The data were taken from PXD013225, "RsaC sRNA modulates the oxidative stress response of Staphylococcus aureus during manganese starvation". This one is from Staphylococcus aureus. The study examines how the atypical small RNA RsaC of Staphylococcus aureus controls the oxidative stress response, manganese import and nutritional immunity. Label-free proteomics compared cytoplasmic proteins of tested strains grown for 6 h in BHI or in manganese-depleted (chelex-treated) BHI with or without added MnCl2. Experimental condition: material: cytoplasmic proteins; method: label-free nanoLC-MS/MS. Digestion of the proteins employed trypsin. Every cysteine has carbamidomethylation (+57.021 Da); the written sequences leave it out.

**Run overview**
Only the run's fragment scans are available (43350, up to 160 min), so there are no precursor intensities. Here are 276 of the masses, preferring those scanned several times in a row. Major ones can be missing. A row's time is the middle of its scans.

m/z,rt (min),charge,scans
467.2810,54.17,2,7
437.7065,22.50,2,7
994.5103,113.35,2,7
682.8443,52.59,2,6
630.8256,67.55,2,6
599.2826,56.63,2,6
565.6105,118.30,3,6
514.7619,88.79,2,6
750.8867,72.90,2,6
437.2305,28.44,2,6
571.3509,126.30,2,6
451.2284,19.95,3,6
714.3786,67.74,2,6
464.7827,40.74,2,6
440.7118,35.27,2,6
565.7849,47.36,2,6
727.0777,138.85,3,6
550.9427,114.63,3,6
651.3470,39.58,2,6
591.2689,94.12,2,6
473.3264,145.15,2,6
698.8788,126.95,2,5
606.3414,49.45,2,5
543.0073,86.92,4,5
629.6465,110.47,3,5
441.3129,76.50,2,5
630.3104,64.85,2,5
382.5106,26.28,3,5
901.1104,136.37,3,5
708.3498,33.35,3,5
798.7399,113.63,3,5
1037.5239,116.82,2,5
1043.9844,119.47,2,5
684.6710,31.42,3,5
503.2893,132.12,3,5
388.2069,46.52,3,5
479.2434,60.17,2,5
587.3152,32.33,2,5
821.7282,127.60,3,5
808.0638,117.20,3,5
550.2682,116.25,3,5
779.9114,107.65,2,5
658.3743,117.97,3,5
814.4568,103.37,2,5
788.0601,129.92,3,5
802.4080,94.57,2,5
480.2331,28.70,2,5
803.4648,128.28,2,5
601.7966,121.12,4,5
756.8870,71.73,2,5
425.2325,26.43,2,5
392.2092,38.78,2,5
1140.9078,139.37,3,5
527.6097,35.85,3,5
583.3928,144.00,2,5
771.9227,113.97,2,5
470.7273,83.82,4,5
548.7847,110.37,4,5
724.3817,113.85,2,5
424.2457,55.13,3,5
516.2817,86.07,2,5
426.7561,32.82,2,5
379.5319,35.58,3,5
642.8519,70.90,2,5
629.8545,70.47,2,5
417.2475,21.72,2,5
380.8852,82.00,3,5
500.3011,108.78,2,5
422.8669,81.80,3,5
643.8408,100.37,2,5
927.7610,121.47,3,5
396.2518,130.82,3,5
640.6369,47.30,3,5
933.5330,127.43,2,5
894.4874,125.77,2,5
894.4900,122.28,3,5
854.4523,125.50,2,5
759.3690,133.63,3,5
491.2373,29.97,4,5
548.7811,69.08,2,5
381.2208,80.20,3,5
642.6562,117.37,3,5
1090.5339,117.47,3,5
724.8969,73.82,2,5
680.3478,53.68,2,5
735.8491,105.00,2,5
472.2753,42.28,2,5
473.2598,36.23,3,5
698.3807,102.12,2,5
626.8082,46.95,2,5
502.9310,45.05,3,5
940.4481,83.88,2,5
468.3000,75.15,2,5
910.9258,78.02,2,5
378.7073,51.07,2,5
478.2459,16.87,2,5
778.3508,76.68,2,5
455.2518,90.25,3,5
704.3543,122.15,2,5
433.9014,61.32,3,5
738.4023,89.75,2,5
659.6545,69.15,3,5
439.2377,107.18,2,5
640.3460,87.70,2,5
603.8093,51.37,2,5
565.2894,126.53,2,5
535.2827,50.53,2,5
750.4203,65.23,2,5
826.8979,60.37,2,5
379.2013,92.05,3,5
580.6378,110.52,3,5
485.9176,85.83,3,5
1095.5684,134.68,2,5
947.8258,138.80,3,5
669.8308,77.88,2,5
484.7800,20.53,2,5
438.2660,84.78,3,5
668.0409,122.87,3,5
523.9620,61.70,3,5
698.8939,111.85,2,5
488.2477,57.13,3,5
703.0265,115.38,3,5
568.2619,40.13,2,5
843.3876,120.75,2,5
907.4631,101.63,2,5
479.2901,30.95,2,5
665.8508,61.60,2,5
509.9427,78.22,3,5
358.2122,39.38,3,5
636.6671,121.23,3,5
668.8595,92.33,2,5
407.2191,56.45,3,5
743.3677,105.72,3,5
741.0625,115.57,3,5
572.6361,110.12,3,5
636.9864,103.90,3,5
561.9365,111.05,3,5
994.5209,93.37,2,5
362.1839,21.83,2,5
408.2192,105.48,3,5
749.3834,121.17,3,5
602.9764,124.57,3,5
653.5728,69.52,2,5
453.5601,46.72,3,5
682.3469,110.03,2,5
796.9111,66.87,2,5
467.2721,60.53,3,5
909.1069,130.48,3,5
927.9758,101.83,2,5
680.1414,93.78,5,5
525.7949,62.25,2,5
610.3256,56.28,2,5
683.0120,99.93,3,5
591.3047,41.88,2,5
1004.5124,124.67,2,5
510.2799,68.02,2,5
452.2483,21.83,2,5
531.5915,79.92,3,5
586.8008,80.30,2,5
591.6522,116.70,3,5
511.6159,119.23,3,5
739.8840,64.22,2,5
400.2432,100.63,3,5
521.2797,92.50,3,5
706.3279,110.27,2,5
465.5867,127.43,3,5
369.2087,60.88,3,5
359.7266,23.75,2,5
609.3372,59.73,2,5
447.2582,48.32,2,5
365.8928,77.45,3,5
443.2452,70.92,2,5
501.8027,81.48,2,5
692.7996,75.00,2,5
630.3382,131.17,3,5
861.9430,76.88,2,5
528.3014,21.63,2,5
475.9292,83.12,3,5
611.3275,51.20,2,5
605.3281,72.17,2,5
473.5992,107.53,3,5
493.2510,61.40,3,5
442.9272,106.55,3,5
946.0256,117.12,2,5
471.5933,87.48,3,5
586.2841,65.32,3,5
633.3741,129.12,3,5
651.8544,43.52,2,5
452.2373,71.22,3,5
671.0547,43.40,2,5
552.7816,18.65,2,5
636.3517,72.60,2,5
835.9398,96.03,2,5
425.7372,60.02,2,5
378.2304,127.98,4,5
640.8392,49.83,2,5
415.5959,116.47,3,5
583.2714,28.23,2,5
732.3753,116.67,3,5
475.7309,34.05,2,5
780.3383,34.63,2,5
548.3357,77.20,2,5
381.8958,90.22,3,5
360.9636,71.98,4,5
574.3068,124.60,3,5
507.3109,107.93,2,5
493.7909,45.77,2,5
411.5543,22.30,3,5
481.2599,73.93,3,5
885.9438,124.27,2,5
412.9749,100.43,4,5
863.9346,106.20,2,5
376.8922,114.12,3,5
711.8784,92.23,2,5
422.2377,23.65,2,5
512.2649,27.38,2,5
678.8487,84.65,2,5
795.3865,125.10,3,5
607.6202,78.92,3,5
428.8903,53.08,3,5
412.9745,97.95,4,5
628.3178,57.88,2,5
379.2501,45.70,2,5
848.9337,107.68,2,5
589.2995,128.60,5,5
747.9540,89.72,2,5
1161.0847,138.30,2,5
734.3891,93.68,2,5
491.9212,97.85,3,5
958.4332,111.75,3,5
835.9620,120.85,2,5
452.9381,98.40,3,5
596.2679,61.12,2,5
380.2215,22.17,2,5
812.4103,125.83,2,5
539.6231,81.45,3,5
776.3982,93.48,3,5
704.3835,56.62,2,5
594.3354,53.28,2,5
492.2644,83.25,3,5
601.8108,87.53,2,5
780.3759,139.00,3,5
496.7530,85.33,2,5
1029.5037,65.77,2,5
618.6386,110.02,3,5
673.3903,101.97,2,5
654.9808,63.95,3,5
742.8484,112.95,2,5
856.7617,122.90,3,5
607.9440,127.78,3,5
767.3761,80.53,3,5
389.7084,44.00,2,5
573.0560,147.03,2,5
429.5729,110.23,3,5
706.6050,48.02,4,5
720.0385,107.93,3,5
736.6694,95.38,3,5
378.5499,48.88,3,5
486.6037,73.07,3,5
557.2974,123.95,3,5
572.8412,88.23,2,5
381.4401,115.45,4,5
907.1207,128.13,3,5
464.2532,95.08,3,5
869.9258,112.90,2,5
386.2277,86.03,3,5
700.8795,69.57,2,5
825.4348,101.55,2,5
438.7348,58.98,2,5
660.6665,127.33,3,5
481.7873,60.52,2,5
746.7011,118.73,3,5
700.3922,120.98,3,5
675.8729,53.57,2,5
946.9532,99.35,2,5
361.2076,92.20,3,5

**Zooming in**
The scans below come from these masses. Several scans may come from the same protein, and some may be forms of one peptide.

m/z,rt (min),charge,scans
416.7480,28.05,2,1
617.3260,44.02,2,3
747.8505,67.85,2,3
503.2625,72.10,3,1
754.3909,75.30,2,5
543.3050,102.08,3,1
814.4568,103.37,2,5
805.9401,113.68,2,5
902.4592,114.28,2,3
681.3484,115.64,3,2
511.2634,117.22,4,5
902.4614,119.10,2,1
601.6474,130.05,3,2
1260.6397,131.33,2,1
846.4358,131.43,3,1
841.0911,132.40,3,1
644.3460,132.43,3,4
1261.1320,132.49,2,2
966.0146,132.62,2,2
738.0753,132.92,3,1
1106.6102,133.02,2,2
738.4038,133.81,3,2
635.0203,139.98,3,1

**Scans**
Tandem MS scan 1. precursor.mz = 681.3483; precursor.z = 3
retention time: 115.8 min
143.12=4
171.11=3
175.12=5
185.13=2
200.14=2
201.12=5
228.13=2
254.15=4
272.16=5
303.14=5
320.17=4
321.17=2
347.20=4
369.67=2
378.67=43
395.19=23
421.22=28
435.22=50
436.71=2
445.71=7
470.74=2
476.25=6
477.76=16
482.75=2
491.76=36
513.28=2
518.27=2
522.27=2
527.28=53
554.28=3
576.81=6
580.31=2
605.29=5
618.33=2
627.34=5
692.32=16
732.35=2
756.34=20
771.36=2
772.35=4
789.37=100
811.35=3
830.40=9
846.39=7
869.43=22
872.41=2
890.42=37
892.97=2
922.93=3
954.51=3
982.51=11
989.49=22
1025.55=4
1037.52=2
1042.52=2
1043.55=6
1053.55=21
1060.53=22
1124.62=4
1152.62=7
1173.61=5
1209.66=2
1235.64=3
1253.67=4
Matched peaks: 175.12 -> y1 +R, 347.20 -> y3 +TA, 476.25 -> y4 +E, 605.29 -> y5 +E, 303.14 -> y5 2+, 692.32 -> y6 +S, 789.37 -> y7 +P, 395.19 -> y7 2+, 890.42 -> y8 +T, 445.71 -> y8 2+, 989.49 -> y9 +V, 1060.53 -> y10 +A, 1173.61 -> y11 +I, 320.17 -> b2 +YR, 554.28 -> b4 +PH, 321.17 -> b5 2+ +S, 756.34 -> b6 +D, 378.67 -> b6 2+, 869.43 -> b7 +I, 435.22 -> b7 2+, 982.51 -> b8 +I, 491.76 -> b8 2+, 1053.55 -> b9 +A, 527.28 -> b9 2+, 1152.62 -> b10 +V, 576.81 -> b10 2+, 1253.67 -> b11 +T, 627.34 -> b11 2+, 771.36 -> y7-H2O, 772.35 -> y7-NH3, 872.41 -> y8-H2O, 436.71 -> y8-H2O 2+, 1042.52 -> y10-H2O, 369.67 -> b6-H2O 2+, 482.75 -> b8-H2O 2+, 518.27 -> b9-H2O 2+, 1235.64 -> b11-H2O, 618.33 -> b11-H2O 2+, 954.51 -> a8, 1025.55 -> a9, 1124.62 -> a10, 143.12 -> AV-CO internal, 171.11 -> AV internal, 185.13 -> IA internal, 201.12 -> VT internal, 254.15 -> AVT-H2O internal, 272.16 -> AVT internal
ID: YRPHSDIIAVTPSEETAR
Chance of being right: 99%

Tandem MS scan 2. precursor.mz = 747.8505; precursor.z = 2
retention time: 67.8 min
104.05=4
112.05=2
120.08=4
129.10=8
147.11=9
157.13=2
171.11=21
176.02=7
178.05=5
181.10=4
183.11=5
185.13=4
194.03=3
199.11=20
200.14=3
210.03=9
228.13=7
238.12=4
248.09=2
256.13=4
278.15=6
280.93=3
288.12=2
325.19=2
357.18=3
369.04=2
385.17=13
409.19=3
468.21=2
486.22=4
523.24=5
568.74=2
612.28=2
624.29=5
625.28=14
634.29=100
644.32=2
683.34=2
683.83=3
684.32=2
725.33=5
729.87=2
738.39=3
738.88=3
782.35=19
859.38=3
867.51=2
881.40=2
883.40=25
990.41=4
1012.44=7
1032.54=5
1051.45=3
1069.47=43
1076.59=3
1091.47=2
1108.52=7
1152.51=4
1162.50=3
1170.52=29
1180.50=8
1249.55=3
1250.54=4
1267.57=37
Matched peaks: 147.11 -> y1 +K, 278.15 -> y2 +M, 409.19 -> y3 +M, 523.24 -> y4 +N, 624.29 -> y5 +T, 725.33 -> y6 +T, 782.35 -> y7 +G, 883.40 -> y8 +T, 1012.44 -> y9 +E, 1069.47 -> y10 +G, 1170.52 -> y11 +T, 1267.57 -> y12 +P, 634.29 -> y12 2+, 228.13 -> b3 +AGV, 325.19 -> b4 +P, 129.10 -> y1-H2O, 1051.45 -> y10-H2O, 1152.51 -> y11-H2O, 1249.55 -> y12-H2O, 1250.54 -> y12-NH3, 625.28 -> y12-H2O 2+, 200.14 -> a3, 171.11 -> PT-CO internal, 181.10 -> PT-H2O internal, 199.11 -> PT internal, 238.12 -> PTG-H2O internal, 256.13 -> PTG internal, 288.12 -> TGE internal, 385.17 -> PTGE internal, 486.22 -> PTGET internal, 104.05 -> M immonium
ID: AGVPTGETGTTNMMK
Chance of being right: 99%

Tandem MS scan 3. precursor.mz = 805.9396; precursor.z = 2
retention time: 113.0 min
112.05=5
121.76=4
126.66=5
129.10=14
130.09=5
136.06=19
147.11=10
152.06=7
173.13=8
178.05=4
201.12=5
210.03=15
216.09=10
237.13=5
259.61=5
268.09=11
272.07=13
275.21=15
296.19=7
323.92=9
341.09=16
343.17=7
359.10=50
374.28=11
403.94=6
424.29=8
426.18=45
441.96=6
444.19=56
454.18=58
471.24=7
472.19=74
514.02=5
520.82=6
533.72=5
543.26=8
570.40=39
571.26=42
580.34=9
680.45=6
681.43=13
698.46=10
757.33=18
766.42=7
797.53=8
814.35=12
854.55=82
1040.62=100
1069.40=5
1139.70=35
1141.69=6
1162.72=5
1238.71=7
Matched peaks: 147.11 -> y1 +K, 275.21 -> y2 +K, 374.28 -> y3 +V, 570.40 -> y5 +PV, 698.46 -> y6 +Q, 797.53 -> y7 +V, 854.55 -> y8 +G, 1040.62 -> y9 +W, 520.82 -> y9 2+, 1139.70 -> y10 +V, 272.07 -> b2 +[Gln->pyro-Glu]-QC, 359.10 -> b3 +S, 472.19 -> b4 +I, 571.26 -> b5 +V, 757.33 -> b6 +W, 814.35 -> b7 +G, 129.10 -> y1-H2O, 130.09 -> y1-NH3, 681.43 -> y6-NH3, 341.09 -> b3-H2O, 454.18 -> b4-H2O, 444.19 -> a4, 543.26 -> a5, 173.13 -> SI-CO internal, 201.12 -> SI internal, 296.19 -> PVV internal, 424.29 -> PVVK internal, 471.24 -> WGVQ internal
ID: [Gln->pyro-Glu]-QCSIVWGVQPVVKK
Chance of being right: 99%

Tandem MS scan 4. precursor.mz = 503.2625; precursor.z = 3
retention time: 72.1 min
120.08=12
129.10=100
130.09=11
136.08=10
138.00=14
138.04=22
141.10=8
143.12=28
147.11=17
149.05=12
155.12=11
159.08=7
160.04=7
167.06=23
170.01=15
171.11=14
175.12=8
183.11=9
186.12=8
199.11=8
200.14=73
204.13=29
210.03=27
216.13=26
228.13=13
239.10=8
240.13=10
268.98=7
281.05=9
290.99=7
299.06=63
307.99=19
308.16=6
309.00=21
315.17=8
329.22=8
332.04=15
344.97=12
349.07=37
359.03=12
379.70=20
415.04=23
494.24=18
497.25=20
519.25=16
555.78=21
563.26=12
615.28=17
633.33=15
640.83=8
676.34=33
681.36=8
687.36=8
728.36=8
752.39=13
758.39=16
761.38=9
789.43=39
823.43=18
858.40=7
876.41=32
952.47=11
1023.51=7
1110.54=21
Matched peaks: 147.11 -> y1 +K, 681.36 -> y5, 752.39 -> y6 +A, 823.43 -> y7 +A, 952.47 -> y8 +E, 1023.51 -> y9 +A, 1110.54 -> y10 +S, 555.78 -> y10 2+, 640.83 -> y12 2+ +AV, 228.13 -> b2 +NI, 129.10 -> y1-H2O, 130.09 -> y1-NH3, 200.14 -> a2, 136.08 -> Y immonium
ID: NIAVSAEAAQDYKK
Chance of being right: 99%
Likely also present: KDEIWEGK/2 at m/z 502.76, with 204.13 -> y2, 519.25 -> y4, 761.38 -> y6, 858.40 -> b7, 876.41 -> y7

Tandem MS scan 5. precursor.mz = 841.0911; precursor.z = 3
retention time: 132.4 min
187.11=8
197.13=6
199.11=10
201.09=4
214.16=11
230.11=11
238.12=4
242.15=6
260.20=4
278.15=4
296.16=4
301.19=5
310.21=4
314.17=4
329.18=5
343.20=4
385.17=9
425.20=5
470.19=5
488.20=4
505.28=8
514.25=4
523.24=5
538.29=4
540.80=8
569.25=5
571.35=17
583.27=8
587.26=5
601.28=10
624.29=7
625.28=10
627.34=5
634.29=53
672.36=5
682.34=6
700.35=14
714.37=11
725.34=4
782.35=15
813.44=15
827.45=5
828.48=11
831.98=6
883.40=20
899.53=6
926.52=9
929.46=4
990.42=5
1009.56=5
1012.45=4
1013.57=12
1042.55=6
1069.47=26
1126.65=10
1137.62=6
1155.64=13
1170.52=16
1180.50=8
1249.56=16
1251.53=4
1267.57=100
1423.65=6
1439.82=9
Compared with scan 2, this peptide measures about 1026.57 Da heavier. The peaks in common include scan 2's y6, y7, y8, y9, y10, y11, y12 and y12 2+.
Matched peaks: 278.15 -> y2 +MK, 523.24 -> y4 +NM, 624.29 -> y5 +T, 725.34 -> y6 +T, 782.35 -> y7 +G, 883.40 -> y8 +T, 1012.45 -> y9 +E, 1069.47 -> y10 +G, 1170.52 -> y11 +T, 1267.57 -> y12 +P, 634.29 -> y12 2+, 1423.65 -> y14 +GV, 187.11 -> b2 +VS, 587.26 -> b6, 700.35 -> b7 +I, 813.44 -> b8 +I, 926.52 -> b9 +I, 1155.64 -> b12 +TAG, 1249.56 -> y12-H2O, 625.28 -> y12-H2O 2+, 569.25 -> b6-H2O, 682.34 -> b7-H2O, 1009.56 -> b10-H2O, 1137.62 -> b12-H2O, 672.36 -> a7, 197.13 -> VP internal, 199.11 -> PT internal, 230.11 -> TAG internal, 329.18 -> TAGV internal, 343.20 -> ITAG internal, 385.17 -> PTGE internal
ID: VSN[Deamidated]GDLIIITAGVPTGETGTTNMMK
Chance of being right: 90%

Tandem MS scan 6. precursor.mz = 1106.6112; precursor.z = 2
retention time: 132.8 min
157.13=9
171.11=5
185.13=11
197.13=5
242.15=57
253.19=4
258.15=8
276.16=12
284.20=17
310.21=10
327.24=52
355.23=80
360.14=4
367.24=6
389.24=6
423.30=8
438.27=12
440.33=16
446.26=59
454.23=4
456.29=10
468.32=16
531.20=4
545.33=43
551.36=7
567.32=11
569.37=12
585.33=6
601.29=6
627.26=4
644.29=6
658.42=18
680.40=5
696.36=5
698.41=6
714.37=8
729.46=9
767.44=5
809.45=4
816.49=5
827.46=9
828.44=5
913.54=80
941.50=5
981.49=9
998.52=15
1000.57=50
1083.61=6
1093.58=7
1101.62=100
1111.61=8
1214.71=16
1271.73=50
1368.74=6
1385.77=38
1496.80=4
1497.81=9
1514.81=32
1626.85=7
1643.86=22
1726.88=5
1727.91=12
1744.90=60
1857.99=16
Matched peaks: 276.16 -> y2 +EK, 389.24 -> y3 +L, 446.26 -> y4 +G, 545.33 -> y5 +V, 658.42 -> y6 +I, 816.49 -> y8 +SA, 913.54 -> y9 +P, 1000.57 -> y10 +S, 1101.62 -> y11 +T, 1214.71 -> y12 +I, 1271.73 -> y13 +G, 1385.77 -> y14 +N, 1514.81 -> y15 +E, 1643.86 -> y16 +E, 1744.90 -> y17 +T, 1857.99 -> y18 +I, 185.13 -> b2 +AL, 242.15 -> b3 +G, 355.23 -> b4 +L, 468.32 -> b5 +I, 569.37 -> b6 +T, 698.41 -> b7 +E, 827.46 -> b8 +E, 941.50 -> b9 +N, 998.52 -> b10 +G, 1111.61 -> b11 +I, 258.15 -> y2-H2O, 1083.61 -> y11-H2O, 1368.74 -> y14-NH3, 1496.80 -> y15-H2O, 1726.88 -> y17-H2O, 551.36 -> b6-H2O, 680.40 -> b7-H2O, 809.45 -> b8-H2O, 981.49 -> b10-NH3, 1093.58 -> b11-H2O, 157.13 -> a2, 327.24 -> a4, 440.33 -> a5, 171.11 -> LG internal, 284.20 -> LGL internal, 360.14 -> TEE internal
ID: ALGLITEENGITSPSAIVGLEK
Chance of being right: 99%

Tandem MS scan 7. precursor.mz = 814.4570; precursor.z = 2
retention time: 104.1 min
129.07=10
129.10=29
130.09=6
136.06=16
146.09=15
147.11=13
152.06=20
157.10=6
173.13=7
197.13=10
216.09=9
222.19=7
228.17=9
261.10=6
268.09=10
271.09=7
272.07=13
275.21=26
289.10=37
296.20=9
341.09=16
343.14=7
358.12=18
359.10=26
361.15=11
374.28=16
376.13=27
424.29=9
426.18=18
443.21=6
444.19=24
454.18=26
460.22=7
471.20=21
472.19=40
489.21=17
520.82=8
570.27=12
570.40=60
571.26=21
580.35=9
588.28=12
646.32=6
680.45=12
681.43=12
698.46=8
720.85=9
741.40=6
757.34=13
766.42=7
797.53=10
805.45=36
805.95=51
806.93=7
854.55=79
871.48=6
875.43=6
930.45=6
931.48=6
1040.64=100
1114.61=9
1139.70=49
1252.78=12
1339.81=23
Relative to scan 3, the neutral mass is about 17.03 Da heavier. Shared peaks include that scan's y3, y5, y6, y7, y8, y9, y9 2+ and y10. Shifted by that mass: that scan's b3 to 376.13, b4 to 489.21, b5 to 588.28.
Matched peaks: 147.11 -> y1 +K, 275.21 -> y2 +K, 374.28 -> y3 +V, 570.40 -> y5 +PV, 698.46 -> y6 +Q, 797.53 -> y7 +V, 854.55 -> y8 +G, 1040.64 -> y9 +W, 520.82 -> y9 2+, 1139.70 -> y10 +V, 1252.78 -> y11 +I, 1339.81 -> y12 +S, 289.10 -> b2 +QC, 376.13 -> b3 +S, 489.21 -> b4 +I, 588.28 -> b5 +V, 930.45 -> b8 +WGV, 741.40 -> b13 2+, 129.10 -> y1-H2O, 130.09 -> y1-NH3, 681.43 -> y6-NH3, 271.09 -> b2-H2O, 272.07 -> b2-NH3, 358.12 -> b3-H2O, 359.10 -> b3-NH3, 472.19 -> b4-NH3, 570.27 -> b5-H2O, 571.26 -> b5-NH3, 261.10 -> a2, 805.45 -> precursor-H2O 2+, 805.95 -> precursor-NH3 2+, 157.10 -> GV internal, 197.13 -> PV internal, 228.17 -> VK internal, 296.20 -> PVV internal, 343.14 -> CSI-H2O internal, 361.15 -> CSI internal, 424.29 -> PVVK internal, 460.22 -> CSIV internal
ID: QCSIVWGVQPVVKK
Chance of being right: 99%

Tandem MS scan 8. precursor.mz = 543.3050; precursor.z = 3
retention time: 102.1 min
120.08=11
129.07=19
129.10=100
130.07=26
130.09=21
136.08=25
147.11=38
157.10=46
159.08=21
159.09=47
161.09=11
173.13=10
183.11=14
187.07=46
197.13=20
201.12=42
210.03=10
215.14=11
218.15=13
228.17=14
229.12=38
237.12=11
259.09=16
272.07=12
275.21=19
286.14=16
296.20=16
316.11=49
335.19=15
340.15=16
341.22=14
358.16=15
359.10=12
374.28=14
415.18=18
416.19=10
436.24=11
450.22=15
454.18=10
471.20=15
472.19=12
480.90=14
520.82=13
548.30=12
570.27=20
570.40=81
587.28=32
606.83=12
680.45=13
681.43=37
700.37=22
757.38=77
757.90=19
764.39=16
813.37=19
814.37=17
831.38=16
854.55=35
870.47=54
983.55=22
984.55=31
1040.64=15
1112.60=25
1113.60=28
The same neutral mass as scan 7, at another charge, but 2 min earlier. Shared peaks include that scan's y1, y2, y3, y5, y8, y9 and y9 2+.
Matched peaks: 147.11 -> y1 +K, 275.21 -> y2 +K, 374.28 -> y3 +V, 570.40 -> y5 +PV, 854.55 -> y8 +GVQ, 1040.64 -> y9 +W, 520.82 -> y9 2+, 831.38 -> b7, 129.10 -> y1-H2O, 130.09 -> y1-NH3, 681.43 -> y6-NH3, 341.22 -> y6-NH3 2+, 272.07 -> b2-NH3, 359.10 -> b3-NH3, 471.20 -> b4-H2O, 472.19 -> b4-NH3, 570.27 -> b5-H2O, 813.37 -> b7-H2O, 814.37 -> b7-NH3, 296.20 -> PVV internal, 159.09 -> W immonium
ID: QCSIVWGVQPVVKK
Chance of being right: 99%
Likely also present: VGEEVEIIGLHDTSK/3 at m/z 542.62, with 157.10 -> b2, 335.19 -> y3, 415.18 -> b4, 450.22 -> y4, 587.28 -> y5, 757.38 -> y7, 870.47 -> y8, 983.55 -> y9, 1112.60 -> y10

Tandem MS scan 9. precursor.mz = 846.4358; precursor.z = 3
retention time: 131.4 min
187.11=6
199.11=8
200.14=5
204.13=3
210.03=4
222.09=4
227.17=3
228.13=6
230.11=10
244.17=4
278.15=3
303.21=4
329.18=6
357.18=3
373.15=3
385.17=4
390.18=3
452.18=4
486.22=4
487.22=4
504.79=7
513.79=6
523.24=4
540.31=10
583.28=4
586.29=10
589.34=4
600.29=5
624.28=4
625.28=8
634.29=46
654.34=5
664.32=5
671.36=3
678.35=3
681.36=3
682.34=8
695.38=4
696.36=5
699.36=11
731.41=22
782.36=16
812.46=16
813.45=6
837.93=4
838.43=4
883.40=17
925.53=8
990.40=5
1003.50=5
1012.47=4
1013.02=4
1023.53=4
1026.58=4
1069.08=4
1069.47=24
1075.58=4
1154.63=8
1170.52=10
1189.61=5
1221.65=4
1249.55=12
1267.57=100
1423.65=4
Matched peaks: 278.15 -> y2 +MK, 523.24 -> y4 +NM, 624.28 -> y5 +T, 782.36 -> y7 +GT, 883.40 -> y8 +T, 1069.47 -> y10 +GE, 1170.52 -> y11 +T, 187.11 -> b2 +VS, 586.29 -> b6, 699.36 -> b7 +I, 812.46 -> b8 +I, 925.53 -> b9 +I, 1026.58 -> b10 +T, 1154.63 -> b12 +AG, 1023.53 -> y20-H2O 2+, 681.36 -> b7-H2O, 682.34 -> b7-NH3, 228.13 -> AGV internal, 230.11 -> TAG internal, 329.18 -> TAGV internal
ID: VSNGDLIIITAGVP[Oxidation]TGETGTTNMMK via the M+1 peak
Chance of being right: 75%

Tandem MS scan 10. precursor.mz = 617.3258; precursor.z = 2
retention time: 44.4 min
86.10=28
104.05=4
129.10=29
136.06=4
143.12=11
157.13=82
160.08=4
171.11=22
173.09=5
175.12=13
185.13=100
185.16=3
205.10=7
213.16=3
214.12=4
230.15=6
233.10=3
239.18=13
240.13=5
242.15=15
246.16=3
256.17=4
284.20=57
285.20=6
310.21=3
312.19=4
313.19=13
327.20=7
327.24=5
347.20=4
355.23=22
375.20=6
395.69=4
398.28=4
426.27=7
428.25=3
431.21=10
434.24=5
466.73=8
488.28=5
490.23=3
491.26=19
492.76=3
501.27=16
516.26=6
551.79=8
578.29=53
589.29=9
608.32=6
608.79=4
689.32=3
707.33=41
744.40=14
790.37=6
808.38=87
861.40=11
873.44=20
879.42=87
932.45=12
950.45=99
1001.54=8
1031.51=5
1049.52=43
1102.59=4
Matched peaks: 175.12 -> y1 +R, 246.16 -> y2 +A, 347.20 -> y3 +T, 434.24 -> y4 +S, 491.26 -> y5 +G, 578.29 -> y6 +S, 707.33 -> y7 +E, 808.38 -> y8 +T, 879.42 -> y9 +A, 950.45 -> y10 +A, 1049.52 -> y11 +V, 185.13 -> b2 +AI, 284.20 -> b3 +V, 355.23 -> b4 +A, 426.27 -> b5 +A, 689.32 -> y7-H2O, 790.37 -> y8-H2O, 395.69 -> y8-H2O 2+, 861.40 -> y9-H2O, 431.21 -> y9-H2O 2+, 932.45 -> y10-H2O, 466.73 -> y10-H2O 2+, 1031.51 -> y11-H2O, 516.26 -> y11-H2O 2+, 157.13 -> a2, 327.24 -> a4, 398.28 -> a5, 608.32 -> precursor-H2O 2+, 143.12 -> VA-CO internal, 171.11 -> VA internal, 173.09 -> AT internal, 185.16 -> IV-CO internal, 213.16 -> IV internal, 242.15 -> VAA internal, 86.10 -> L/I immonium
ID: AIVAATESGSTAR
Chance of being right: 99%

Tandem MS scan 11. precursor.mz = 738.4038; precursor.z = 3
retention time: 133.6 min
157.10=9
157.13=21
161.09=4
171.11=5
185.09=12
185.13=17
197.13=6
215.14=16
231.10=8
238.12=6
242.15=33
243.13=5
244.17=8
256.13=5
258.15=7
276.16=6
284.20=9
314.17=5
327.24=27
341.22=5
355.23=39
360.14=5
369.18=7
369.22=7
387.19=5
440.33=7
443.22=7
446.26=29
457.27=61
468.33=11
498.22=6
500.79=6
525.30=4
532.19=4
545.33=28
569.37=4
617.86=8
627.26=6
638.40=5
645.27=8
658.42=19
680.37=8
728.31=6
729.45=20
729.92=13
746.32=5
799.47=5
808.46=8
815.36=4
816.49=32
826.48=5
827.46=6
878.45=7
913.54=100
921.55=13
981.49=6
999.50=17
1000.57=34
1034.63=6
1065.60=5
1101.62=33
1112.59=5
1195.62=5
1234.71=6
Relative to scan 6, the neutral mass is about 0.98 Da heavier. The peaks in common include that scan's y2, y4, y5, y6, y8, y9, y10 and y11. Moved by the same mass: scan 6's b10 to 999.50, b11 to 1112.59.
Matched peaks: 276.16 -> y2 +EK, 446.26 -> y4 +GL, 545.33 -> y5 +V, 658.42 -> y6 +I, 729.45 -> y7 +A, 816.49 -> y8 +S, 913.54 -> y9 +P, 457.27 -> y9 2+, 1000.57 -> y10 +S, 500.79 -> y10 2+, 1101.62 -> y11 +T, 185.13 -> b2 +AL, 242.15 -> b3 +G, 355.23 -> b4 +L, 569.37 -> b6 +IT, 827.46 -> b8 +EE, 999.50 -> b10 +N[Deamidated]G, 1112.59 -> b11 +I, 258.15 -> y2-H2O, 981.49 -> b10-H2O, 1195.62 -> b12-H2O, 157.13 -> a2, 327.24 -> a4, 157.10 -> VG internal, 171.11 -> LG internal, 185.09 -> SP internal, 197.13 -> IT-H2O internal, 215.14 -> IT internal, 231.10 -> TE internal, 238.12 -> PSA-H2O internal, 243.13 -> LE internal, 256.13 -> PSA internal, 284.20 -> LGL internal, 341.22 -> AIVG internal, 360.14 -> TEE internal, 369.22 -> PSAI internal, 387.19 -> N[Deamidated]GIT internal, 525.30 -> PSAIVG internal
ID: ALGLITEEN[Deamidated]GITSPSAIVGLEK
Chance of being right: 95%

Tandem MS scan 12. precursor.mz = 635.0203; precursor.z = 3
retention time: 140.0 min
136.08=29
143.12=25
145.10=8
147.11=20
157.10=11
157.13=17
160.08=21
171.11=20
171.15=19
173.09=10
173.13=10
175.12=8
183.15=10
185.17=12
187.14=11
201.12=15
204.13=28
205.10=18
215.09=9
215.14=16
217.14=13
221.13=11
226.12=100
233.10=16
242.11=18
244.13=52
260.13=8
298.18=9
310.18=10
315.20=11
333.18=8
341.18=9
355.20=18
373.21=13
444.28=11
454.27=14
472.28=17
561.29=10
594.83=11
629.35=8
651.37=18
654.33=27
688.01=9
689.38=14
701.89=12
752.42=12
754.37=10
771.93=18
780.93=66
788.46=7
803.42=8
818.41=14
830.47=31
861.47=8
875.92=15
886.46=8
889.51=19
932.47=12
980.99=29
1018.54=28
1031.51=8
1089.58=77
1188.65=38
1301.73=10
Matched peaks: 147.11 -> y1 +K, 204.13 -> y2 +G, 333.18 -> y3 +E, 561.29 -> y5 +DL, 689.38 -> y6 +K, 788.46 -> y7 +V, 889.51 -> y8 +T, 1018.54 -> y9 +E, 1089.58 -> y10 +A, 1188.65 -> y11 +V, 594.83 -> y11 2+, 1301.73 -> y12 +L, 651.37 -> y12 2+, 701.89 -> y13 2+ +T, 752.42 -> y14 2+ +T, 780.93 -> y15 2+ +G, 830.47 -> y16 2+ +V, 244.13 -> b3 +GSV, 771.93 -> y15-H2O 2+, 226.12 -> b3-H2O, 629.35 -> precursor-NH3 3+, 143.12 -> VA-CO internal, 157.10 -> VG internal, 171.11 -> VA internal, 173.13 -> TV-CO internal, 187.14 -> TL-CO internal, 201.12 -> TV internal, 215.14 -> TL internal, 242.11 -> GTT-H2O internal, 260.13 -> GTT internal, 373.21 -> GTTL internal
ID: GSVVGTTLVAETVKDLEGK
Chance of being right: 99%

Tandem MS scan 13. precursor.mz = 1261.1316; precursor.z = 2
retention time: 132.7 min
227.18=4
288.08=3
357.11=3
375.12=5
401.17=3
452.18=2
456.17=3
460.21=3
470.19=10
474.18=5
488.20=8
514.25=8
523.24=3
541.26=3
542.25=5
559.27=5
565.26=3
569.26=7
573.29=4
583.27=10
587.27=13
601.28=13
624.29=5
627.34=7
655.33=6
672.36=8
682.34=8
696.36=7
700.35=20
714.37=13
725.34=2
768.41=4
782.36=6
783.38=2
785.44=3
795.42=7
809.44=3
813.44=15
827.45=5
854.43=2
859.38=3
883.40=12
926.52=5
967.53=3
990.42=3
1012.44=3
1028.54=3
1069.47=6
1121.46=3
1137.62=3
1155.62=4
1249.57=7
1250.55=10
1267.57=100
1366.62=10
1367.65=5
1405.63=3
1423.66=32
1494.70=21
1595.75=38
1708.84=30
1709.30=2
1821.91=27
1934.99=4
The same neutral mass as scan 5, in a different charge state and at about the same time. The peaks in common include scan 5's y5, y6, y7, y8, y9, y10, y12 and y14.
Matched peaks: 523.24 -> y4, 624.29 -> y5 +T, 725.34 -> y6 +T, 782.36 -> y7 +G, 883.40 -> y8 +T, 1012.44 -> y9 +E, 1069.47 -> y10 +G, 1267.57 -> y12 +PT, 1366.62 -> y13 +V, 1423.66 -> y14 +G, 1494.70 -> y15 +A, 1595.75 -> y16 +T, 1708.84 -> y17 +I, 1821.91 -> y18 +I, 1934.99 -> y19 +I, 474.18 -> b5, 587.27 -> b6 +L, 700.35 -> b7 +I, 813.44 -> b8 +I, 926.52 -> b9 +I, 1155.62 -> b12 +TAG, 1249.57 -> y12-H2O, 1250.55 -> y12-NH3, 1405.63 -> y14-H2O, 456.17 -> b5-H2O, 569.26 -> b6-H2O, 682.34 -> b7-H2O, 795.42 -> b8-H2O, 1137.62 -> b12-H2O, 559.27 -> a6, 672.36 -> a7, 785.44 -> a8, 227.18 -> LI internal, 288.08 -> N[Deamidated]GD internal, 375.12 -> SN[Deamidated]GD internal, 401.17 -> N[Deamidated]GDL internal
ID: VSN[Deamidated]GDLIIITAGVPTGETGTTNMMK
Chance of being right: 90%

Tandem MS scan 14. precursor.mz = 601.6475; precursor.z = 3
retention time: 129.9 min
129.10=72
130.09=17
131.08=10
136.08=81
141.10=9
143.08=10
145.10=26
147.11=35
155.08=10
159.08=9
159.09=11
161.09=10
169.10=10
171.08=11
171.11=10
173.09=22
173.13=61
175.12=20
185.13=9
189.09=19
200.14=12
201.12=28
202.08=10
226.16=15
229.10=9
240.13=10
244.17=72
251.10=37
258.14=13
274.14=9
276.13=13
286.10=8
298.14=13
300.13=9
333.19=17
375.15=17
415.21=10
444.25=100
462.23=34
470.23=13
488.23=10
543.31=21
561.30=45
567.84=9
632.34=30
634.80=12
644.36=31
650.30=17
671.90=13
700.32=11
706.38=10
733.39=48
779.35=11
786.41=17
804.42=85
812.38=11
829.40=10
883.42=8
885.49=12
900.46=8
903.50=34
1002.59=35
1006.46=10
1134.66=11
Matched peaks: 175.12 -> y1 +R, 333.19 -> y3 +TG, 462.23 -> y4 +E, 561.30 -> y5 +V, 632.34 -> y6 +A, 733.39 -> y7 +T, 804.42 -> y8 +A, 903.50 -> y9 +V, 189.09 -> b2 +ST, 375.15 -> b4 +DA, 488.23 -> b5 +L, 829.40 -> b8 +LNN, 786.41 -> y8-H2O, 885.49 -> y9-H2O, 706.38 -> y14-NH3 2+, 171.08 -> b2-H2O, 286.10 -> b3-H2O, 470.23 -> b5-H2O, 812.38 -> b8-NH3, 883.42 -> b9-NH3, 161.09 -> a2, 300.13 -> NNA internal
ID: STDALLNNAVATAVETGR
Chance of being right: 99%

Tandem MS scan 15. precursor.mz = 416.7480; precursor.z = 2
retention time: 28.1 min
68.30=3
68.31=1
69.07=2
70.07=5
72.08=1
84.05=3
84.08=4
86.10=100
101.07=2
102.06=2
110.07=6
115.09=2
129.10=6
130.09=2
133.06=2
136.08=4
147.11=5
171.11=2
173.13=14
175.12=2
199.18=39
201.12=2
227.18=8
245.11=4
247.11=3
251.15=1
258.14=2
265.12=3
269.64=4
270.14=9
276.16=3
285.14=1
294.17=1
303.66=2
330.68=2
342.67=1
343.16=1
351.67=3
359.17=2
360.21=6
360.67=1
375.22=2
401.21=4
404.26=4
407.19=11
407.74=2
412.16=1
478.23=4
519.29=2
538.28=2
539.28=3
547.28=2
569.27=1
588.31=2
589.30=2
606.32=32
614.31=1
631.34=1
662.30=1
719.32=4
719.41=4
Matched peaks: 147.11 -> y1 +K, 404.26 -> y3 +RT, 519.29 -> y4 +D, 606.32 -> y5 +S, 303.66 -> y5 2+, 719.41 -> y6 +L, 360.21 -> y6 2+, 227.18 -> b2 +LL, 129.10 -> y1-H2O, 130.09 -> y1-NH3, 588.31 -> y5-H2O, 199.18 -> a2, 407.74 -> precursor-H2O 2+, 173.13 -> LS-CO internal, 201.12 -> LS internal, 359.17 -> SDR internal, 84.08 -> K-NH3 immonium, 86.10 -> L/I immonium
ID: LLSDRTK
Chance of being right: 99%

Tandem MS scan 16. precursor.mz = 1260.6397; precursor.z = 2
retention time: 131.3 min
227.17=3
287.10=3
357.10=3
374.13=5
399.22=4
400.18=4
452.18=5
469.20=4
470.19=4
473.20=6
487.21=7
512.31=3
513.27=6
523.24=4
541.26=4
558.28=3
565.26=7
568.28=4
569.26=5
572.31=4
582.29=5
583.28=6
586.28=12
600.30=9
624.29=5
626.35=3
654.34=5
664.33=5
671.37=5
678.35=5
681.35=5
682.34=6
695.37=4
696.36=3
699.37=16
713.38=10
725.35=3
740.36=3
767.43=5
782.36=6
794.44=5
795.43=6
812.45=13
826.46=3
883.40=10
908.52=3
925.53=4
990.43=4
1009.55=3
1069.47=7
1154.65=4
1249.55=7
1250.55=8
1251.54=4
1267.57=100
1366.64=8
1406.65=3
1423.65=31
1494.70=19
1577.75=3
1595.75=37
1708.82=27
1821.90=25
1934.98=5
Against scan 13, this peptide measures about 0.98 Da lighter. The peaks in common include that scan's y12, y13, y14, y15, y16, y17, y18 and y19. Shifted by that mass: that scan's b5 to 473.20, b6 to 586.28, b7 to 699.37, b8 to 812.45, b9 to 925.53.
Matched peaks: 523.24 -> y4, 624.29 -> y5 +T, 782.36 -> y7 +GT, 883.40 -> y8 +T, 1069.47 -> y10 +GE, 1267.57 -> y12 +PT, 1366.64 -> y13 +V, 1423.65 -> y14 +G, 1494.70 -> y15 +A, 1595.75 -> y16 +T, 1708.82 -> y17 +I, 1821.90 -> y18 +I, 1934.98 -> y19 +I, 473.20 -> b5, 586.28 -> b6 +L, 699.37 -> b7 +I, 812.45 -> b8 +I, 925.53 -> b9 +I, 1154.65 -> b12 +TAG, 1249.55 -> y12-H2O, 1250.55 -> y12-NH3, 1406.65 -> y14-NH3, 1577.75 -> y16-H2O, 568.28 -> b6-H2O, 569.26 -> b6-NH3, 681.35 -> b7-H2O, 682.34 -> b7-NH3, 794.44 -> b8-H2O, 795.43 -> b8-NH3, 908.52 -> b9-NH3, 1009.55 -> b10-NH3, 671.37 -> a7, 227.17 -> LI internal, 287.10 -> NGD internal, 374.13 -> SNGD internal, 399.22 -> GDLI internal, 400.18 -> NGDL internal
ID: VSNGDLIIITAGVPTGETGTTNMMK
Chance of being right: 99%

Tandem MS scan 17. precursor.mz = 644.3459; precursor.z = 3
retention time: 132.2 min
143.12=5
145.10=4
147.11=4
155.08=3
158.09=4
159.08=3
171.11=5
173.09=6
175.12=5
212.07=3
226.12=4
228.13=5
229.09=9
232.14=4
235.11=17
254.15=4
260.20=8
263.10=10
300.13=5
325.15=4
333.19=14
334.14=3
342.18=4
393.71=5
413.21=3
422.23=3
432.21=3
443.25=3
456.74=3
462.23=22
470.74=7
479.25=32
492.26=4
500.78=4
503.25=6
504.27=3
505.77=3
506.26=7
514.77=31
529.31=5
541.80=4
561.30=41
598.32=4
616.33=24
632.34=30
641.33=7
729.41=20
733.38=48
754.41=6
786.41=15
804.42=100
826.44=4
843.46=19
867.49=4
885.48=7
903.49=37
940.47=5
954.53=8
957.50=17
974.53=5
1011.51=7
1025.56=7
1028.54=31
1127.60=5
Relative to scan 14, the neutral mass is about 128.10 Da heavier. Recurring here: that scan's y1, y3, y4, y5, y6, y7, y8 and y9. Shifted by that mass: scan 14's b4 to 503.25 (b5 here), b5 to 616.33 (b6 here), b8 to 957.50 (b9 here).
Matched peaks: 175.12 -> y1 +R, 232.14 -> y2 +G, 333.19 -> y3 +T, 462.23 -> y4 +E, 561.30 -> y5 +V, 632.34 -> y6 +A, 733.38 -> y7 +T, 804.42 -> y8 +A, 903.49 -> y9 +V, 974.53 -> y10 +A, 432.21 -> b4, 503.25 -> b5 +A, 616.33 -> b6 +L, 729.41 -> b7 +L, 843.46 -> b8 +N, 422.23 -> b8 2+, 957.50 -> b9 +N, 479.25 -> b9 2+, 1028.54 -> b10 +A, 514.77 -> b10 2+, 1127.60 -> b11 +V, 158.09 -> y1-NH3, 786.41 -> y8-H2O, 393.71 -> y8-H2O 2+, 885.48 -> y9-H2O, 443.25 -> y9-H2O 2+, 598.32 -> b6-H2O, 826.44 -> b8-NH3, 940.47 -> b9-NH3, 470.74 -> b9-NH3 2+, 1011.51 -> b10-NH3, 505.77 -> b10-H2O 2+, 506.26 -> b10-NH3 2+, 143.12 -> AV-CO internal, 145.10 -> AT-CO internal, 155.08 -> AT-H2O internal, 159.08 -> TG internal, 171.11 -> AV internal, 173.09 -> AT internal, 228.13 -> LN internal, 229.09 -> NN internal, 300.13 -> NNA internal, 342.18 -> LNN internal, 413.21 -> LNNA internal
ID: KSTDALLNNAVATAVETGR
Chance of being right: 99%

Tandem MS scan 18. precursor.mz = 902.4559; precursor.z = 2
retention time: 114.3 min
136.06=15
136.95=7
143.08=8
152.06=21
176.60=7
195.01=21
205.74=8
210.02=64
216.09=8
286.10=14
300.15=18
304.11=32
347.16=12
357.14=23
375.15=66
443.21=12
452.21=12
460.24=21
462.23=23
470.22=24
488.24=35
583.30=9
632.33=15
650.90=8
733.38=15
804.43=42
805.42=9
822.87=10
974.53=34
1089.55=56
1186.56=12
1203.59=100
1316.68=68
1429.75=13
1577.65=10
Compared with scan 14, this peptide measures about 0.98 Da heavier. The peaks in common include scan 14's b4, b5, y4, y6, y7 and y8.
Matched peaks: 462.23 -> y4, 632.33 -> y6 +AV, 733.38 -> y7 +T, 804.43 -> y8 +A, 974.53 -> y10 +AV, 1089.55 -> y11 +N[Deamidated], 1203.59 -> y12 +N, 1316.68 -> y13 +L, 304.11 -> b3 +STD, 375.15 -> b4 +A, 488.24 -> b5 +L, 1186.56 -> y12-NH3, 286.10 -> b3-H2O, 357.14 -> b4-H2O, 470.22 -> b5-H2O, 583.30 -> b6-H2O, 347.16 -> a4, 460.24 -> a5, 300.15 -> DAL internal
ID: STDALLNN[Deamidated]AVATAVETGR
Chance of being right: 99%

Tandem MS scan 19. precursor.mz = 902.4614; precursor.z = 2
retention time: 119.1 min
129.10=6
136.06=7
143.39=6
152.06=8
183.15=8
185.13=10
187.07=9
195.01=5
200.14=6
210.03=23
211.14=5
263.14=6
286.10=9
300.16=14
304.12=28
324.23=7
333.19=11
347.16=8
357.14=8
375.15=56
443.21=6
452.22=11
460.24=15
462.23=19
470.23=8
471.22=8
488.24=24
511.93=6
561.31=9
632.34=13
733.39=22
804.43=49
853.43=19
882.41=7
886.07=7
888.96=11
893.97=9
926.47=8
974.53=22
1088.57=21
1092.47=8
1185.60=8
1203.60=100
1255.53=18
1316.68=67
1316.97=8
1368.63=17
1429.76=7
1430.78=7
The same precursor as scan 18, but 5 min later. A modification may sit on another residue here, which would move the fragments between the two sites. Shared peaks include that scan's b5, y4, y6, y7, y8, y10, y12 and y13.
Matched peaks: 333.19 -> y3 +TGR, 462.23 -> y4 +E, 561.31 -> y5 +V, 632.34 -> y6 +A, 733.39 -> y7 +T, 804.43 -> y8 +A, 974.53 -> y10 +AV, 1088.57 -> y11 +N, 1203.60 -> y12 +N[Deamidated], 1316.68 -> y13 +L, 1429.76 -> y14 +L, 304.12 -> b3 +STD, 375.15 -> b4 +A, 488.24 -> b5 +L, 1185.60 -> y12-H2O, 286.10 -> b3-H2O, 357.14 -> b4-H2O, 470.23 -> b5-H2O, 347.16 -> a4, 460.24 -> a5, 185.13 -> AL internal, 187.07 -> DA internal, 300.16 -> DAL internal
ID: STDALLN[Deamidated]NAVATAVETGR
Chance of being right: 95%

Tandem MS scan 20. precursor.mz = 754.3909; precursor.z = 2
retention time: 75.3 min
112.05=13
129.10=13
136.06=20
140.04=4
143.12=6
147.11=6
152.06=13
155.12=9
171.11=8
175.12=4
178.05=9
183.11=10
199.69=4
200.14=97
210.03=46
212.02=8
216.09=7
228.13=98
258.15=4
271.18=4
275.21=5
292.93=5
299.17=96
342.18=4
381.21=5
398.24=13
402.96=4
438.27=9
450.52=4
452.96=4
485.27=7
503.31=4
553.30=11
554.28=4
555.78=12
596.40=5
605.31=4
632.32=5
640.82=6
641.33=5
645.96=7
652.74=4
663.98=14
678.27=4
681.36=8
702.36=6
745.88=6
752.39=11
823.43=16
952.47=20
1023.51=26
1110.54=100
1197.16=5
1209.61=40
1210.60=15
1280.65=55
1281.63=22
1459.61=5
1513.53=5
Same neutral mass as scan 4, at another charge, but 3 min later. The peaks in common include that scan's y5, y6, y7, y8, y9, y10, y10 2+ and y12 2+.
Matched peaks: 147.11 -> y1 +K, 275.21 -> y2 +K, 438.27 -> y3 +Y, 553.30 -> y4 +D, 681.36 -> y5 +Q, 752.39 -> y6 +A, 823.43 -> y7 +A, 952.47 -> y8 +E, 1023.51 -> y9 +A, 1110.54 -> y10 +S, 555.78 -> y10 2+, 1209.61 -> y11 +V, 605.31 -> y11 2+, 1280.65 -> y12 +A, 640.82 -> y12 2+, 228.13 -> b2 +NI, 299.17 -> b3 +A, 398.24 -> b4 +V, 485.27 -> b5 +S, 129.10 -> y1-H2O, 632.32 -> y12-NH3 2+, 381.21 -> b4-NH3, 200.14 -> a2, 271.18 -> a3, 745.88 -> precursor-NH3 2+, 143.12 -> AV-CO internal, 171.11 -> AV internal, 258.15 -> AVS internal
ID: NIAVSAEAAQDYKK
Chance of being right: 99%

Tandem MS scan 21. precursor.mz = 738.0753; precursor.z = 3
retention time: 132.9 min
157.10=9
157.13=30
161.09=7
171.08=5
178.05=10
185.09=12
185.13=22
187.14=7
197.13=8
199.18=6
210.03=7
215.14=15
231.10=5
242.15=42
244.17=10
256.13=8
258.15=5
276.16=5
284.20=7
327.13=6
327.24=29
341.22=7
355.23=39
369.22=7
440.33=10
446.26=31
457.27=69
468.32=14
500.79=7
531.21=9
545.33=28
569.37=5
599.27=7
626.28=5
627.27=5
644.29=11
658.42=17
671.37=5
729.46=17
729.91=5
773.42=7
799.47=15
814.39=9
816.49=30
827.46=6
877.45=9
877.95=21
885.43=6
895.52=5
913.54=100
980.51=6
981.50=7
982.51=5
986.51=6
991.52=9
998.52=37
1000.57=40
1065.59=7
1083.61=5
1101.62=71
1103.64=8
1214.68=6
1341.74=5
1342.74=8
Same neutral mass as scan 6, in a different charge state and at about the same time. The peaks in common include that scan's y2, y4, y5, y6, y8, y9, y10 and y11.
Matched peaks: 276.16 -> y2 +EK, 446.26 -> y4 +GL, 545.33 -> y5 +V, 658.42 -> y6 +I, 729.46 -> y7 +A, 816.49 -> y8 +S, 913.54 -> y9 +P, 457.27 -> y9 2+, 1000.57 -> y10 +S, 500.79 -> y10 2+, 1101.62 -> y11 +T, 185.13 -> b2 +AL, 242.15 -> b3 +G, 355.23 -> b4 +L, 468.32 -> b5 +I, 569.37 -> b6 +T, 998.52 -> b10, 258.15 -> y2-H2O, 895.52 -> y9-H2O, 1083.61 -> y11-H2O, 980.51 -> b10-H2O, 981.50 -> b10-NH3, 157.13 -> a2, 327.24 -> a4, 440.33 -> a5, 157.10 -> VG internal, 185.09 -> SP internal, 187.14 -> IT-CO internal, 197.13 -> IT-H2O internal, 215.14 -> IT internal, 231.10 -> TE internal, 256.13 -> PSA internal, 284.20 -> LGL internal, 341.22 -> AIVG internal, 369.22 -> PSAI internal
ID: ALGLITEENGITSPSAIVGLEK
Chance of being right: 99%

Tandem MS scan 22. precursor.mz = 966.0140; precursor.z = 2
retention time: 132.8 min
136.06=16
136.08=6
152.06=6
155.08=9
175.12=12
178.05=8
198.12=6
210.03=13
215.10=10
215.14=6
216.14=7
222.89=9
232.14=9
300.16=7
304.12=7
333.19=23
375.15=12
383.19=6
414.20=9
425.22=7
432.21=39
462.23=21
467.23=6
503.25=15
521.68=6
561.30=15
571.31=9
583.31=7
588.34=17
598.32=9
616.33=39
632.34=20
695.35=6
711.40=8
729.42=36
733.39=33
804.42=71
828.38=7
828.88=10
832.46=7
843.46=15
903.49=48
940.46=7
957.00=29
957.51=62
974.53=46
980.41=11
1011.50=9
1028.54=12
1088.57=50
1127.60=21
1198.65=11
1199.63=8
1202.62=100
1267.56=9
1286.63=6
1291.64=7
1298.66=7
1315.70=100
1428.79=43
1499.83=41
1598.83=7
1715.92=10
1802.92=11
Same neutral mass as scan 17, in a different charge state. The peaks in common include scan 17's y3, y4, y5, y6, y7, y8, y9 and y10.
Matched peaks: 175.12 -> y1 +R, 232.14 -> y2 +G, 333.19 -> y3 +T, 462.23 -> y4 +E, 561.30 -> y5 +V, 632.34 -> y6 +A, 733.39 -> y7 +T, 804.42 -> y8 +A, 903.49 -> y9 +V, 974.53 -> y10 +A, 1088.57 -> y11 +N, 1202.62 -> y12 +N, 1315.70 -> y13 +L, 1428.79 -> y14 +L, 1499.83 -> y15 +A, 1715.92 -> y17 +TD, 1802.92 -> y18 +S, 216.14 -> b2 +KS, 432.21 -> b4 +TD, 503.25 -> b5 +A, 616.33 -> b6 +L, 729.42 -> b7 +L, 843.46 -> b8 +N, 957.51 -> b9 +N, 1028.54 -> b10 +A, 1127.60 -> b11 +V, 1198.65 -> b12 +A, 1598.83 -> b16, 1298.66 -> y13-NH3, 198.12 -> b2-H2O, 300.16 -> b3-NH3, 414.20 -> b4-H2O, 598.32 -> b6-H2O, 711.40 -> b7-H2O, 940.46 -> b9-NH3, 1011.50 -> b10-NH3, 588.34 -> a6, 957.00 -> precursor-H2O 2+, 304.12 -> STD internal, 375.15 -> STDA internal
ID: KSTDALLNNAVATAVETGR
Chance of being right: 99%

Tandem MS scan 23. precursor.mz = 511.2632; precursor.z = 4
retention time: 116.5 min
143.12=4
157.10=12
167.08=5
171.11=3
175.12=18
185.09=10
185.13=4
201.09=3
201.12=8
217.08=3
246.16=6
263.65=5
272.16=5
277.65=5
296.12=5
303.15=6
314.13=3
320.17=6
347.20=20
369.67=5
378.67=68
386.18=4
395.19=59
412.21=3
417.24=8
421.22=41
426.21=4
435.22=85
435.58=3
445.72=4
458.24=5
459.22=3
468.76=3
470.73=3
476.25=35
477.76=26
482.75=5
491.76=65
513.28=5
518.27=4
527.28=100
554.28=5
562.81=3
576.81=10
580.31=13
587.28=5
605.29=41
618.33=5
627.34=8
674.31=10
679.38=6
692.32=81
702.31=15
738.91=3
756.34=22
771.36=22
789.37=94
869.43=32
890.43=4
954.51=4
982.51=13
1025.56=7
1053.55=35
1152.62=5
The same neutral mass as scan 1, at another charge. The peaks in common include that scan's y4, y5, y5 2+, y6, y7, y7 2+, y8 and y8 2+.
Matched peaks: 175.12 -> y1 +R, 246.16 -> y2 +A, 347.20 -> y3 +T, 476.25 -> y4 +E, 605.29 -> y5 +E, 303.15 -> y5 2+, 692.32 -> y6 +S, 789.37 -> y7 +P, 395.19 -> y7 2+, 890.43 -> y8 +T, 445.72 -> y8 2+, 320.17 -> b2 +YR, 554.28 -> b4 +PH, 277.65 -> b4 2+, 756.34 -> b6 +SD, 378.67 -> b6 2+, 869.43 -> b7 +I, 435.22 -> b7 2+, 982.51 -> b8 +I, 491.76 -> b8 2+, 1053.55 -> b9 +A, 527.28 -> b9 2+, 1152.62 -> b10 +V, 576.81 -> b10 2+, 627.34 -> b11 2+ +T, 458.24 -> y4-H2O, 459.22 -> y4-NH3, 587.28 -> y5-H2O, 674.31 -> y6-H2O, 771.36 -> y7-H2O, 386.18 -> y7-H2O 2+, 369.67 -> b6-H2O 2+, 426.21 -> b7-H2O 2+, 482.75 -> b8-H2O 2+, 518.27 -> b9-H2O 2+, 618.33 -> b11-H2O 2+, 954.51 -> a8, 1025.56 -> a9, 143.12 -> AV-CO internal, 157.10 -> PS-CO internal, 167.08 -> PS-H2O internal, 171.11 -> AV internal, 185.09 -> PS internal, 185.13 -> IA internal, 201.12 -> VT internal, 217.08 -> SE internal, 272.16 -> AVT internal, 296.12 -> PSE-H2O internal, 314.13 -> PSE internal
ID: YRPHSDIIAVTPSEETAR
Chance of being right: 99%

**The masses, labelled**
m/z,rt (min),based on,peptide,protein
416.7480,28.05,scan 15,LLSDRTK,pyk
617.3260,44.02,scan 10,AIVAATESGSTAR,pyk
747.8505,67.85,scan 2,AGVPTGETGTTNMMK,pyk
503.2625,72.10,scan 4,NIAVSAEAAQDYKK,pyk
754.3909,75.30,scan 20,NIAVSAEAAQDYKK,pyk
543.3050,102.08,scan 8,QCSIVWGVQPVVKK,pyk
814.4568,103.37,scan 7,QCSIVWGVQPVVKK,pyk
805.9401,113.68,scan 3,[Gln->pyro-Glu]-QCSIVWGVQPVVKK,pyk
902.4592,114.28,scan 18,STDALLNN[Deamidated]AVATAVETGR,pyk
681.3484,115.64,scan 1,YRPHSDIIAVTPSEETAR,pyk
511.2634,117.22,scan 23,YRPHSDIIAVTPSEETAR,pyk
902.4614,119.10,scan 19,STDALLN[Deamidated]NAVATAVETGR,pyk
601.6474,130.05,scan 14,STDALLNNAVATAVETGR,pyk
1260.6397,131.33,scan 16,VSNGDLIIITAGVPTGETGTTNMMK,pyk
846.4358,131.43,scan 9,VSNGDLIIITAGVP[Oxidation]TGETGTTNMMK via the M+1 peak (uncertain),"pyk, if the peptide is right"
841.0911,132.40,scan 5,VSN[Deamidated]GDLIIITAGVPTGETGTTNMMK,pyk
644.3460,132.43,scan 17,KSTDALLNNAVATAVETGR,pyk
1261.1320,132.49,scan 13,VSN[Deamidated]GDLIIITAGVPTGETGTTNMMK,pyk
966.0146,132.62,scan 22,KSTDALLNNAVATAVETGR,pyk
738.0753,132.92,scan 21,ALGLITEENGITSPSAIVGLEK,pyk
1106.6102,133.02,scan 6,ALGLITEENGITSPSAIVGLEK,pyk
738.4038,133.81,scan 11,ALGLITEEN[Deamidated]GITSPSAIVGLEK,pyk
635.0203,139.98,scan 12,GSVVGTTLVAETVKDLEGK,pyk

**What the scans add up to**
- Scans 1, 2, 3, 4, 5, 6, 7, 8, 10, 11, 12, 13, 14, 15, 16, 17, 18, 19, 20, 21, 22 and 23: 11 peptides of Pyruvate kinase (pyk, Q99TG5). These scans cover residues 329-349, 374-386, 391-422, 425-468, 485-503 and 526-547 of its 585 residues. Scan 9 may belong here too.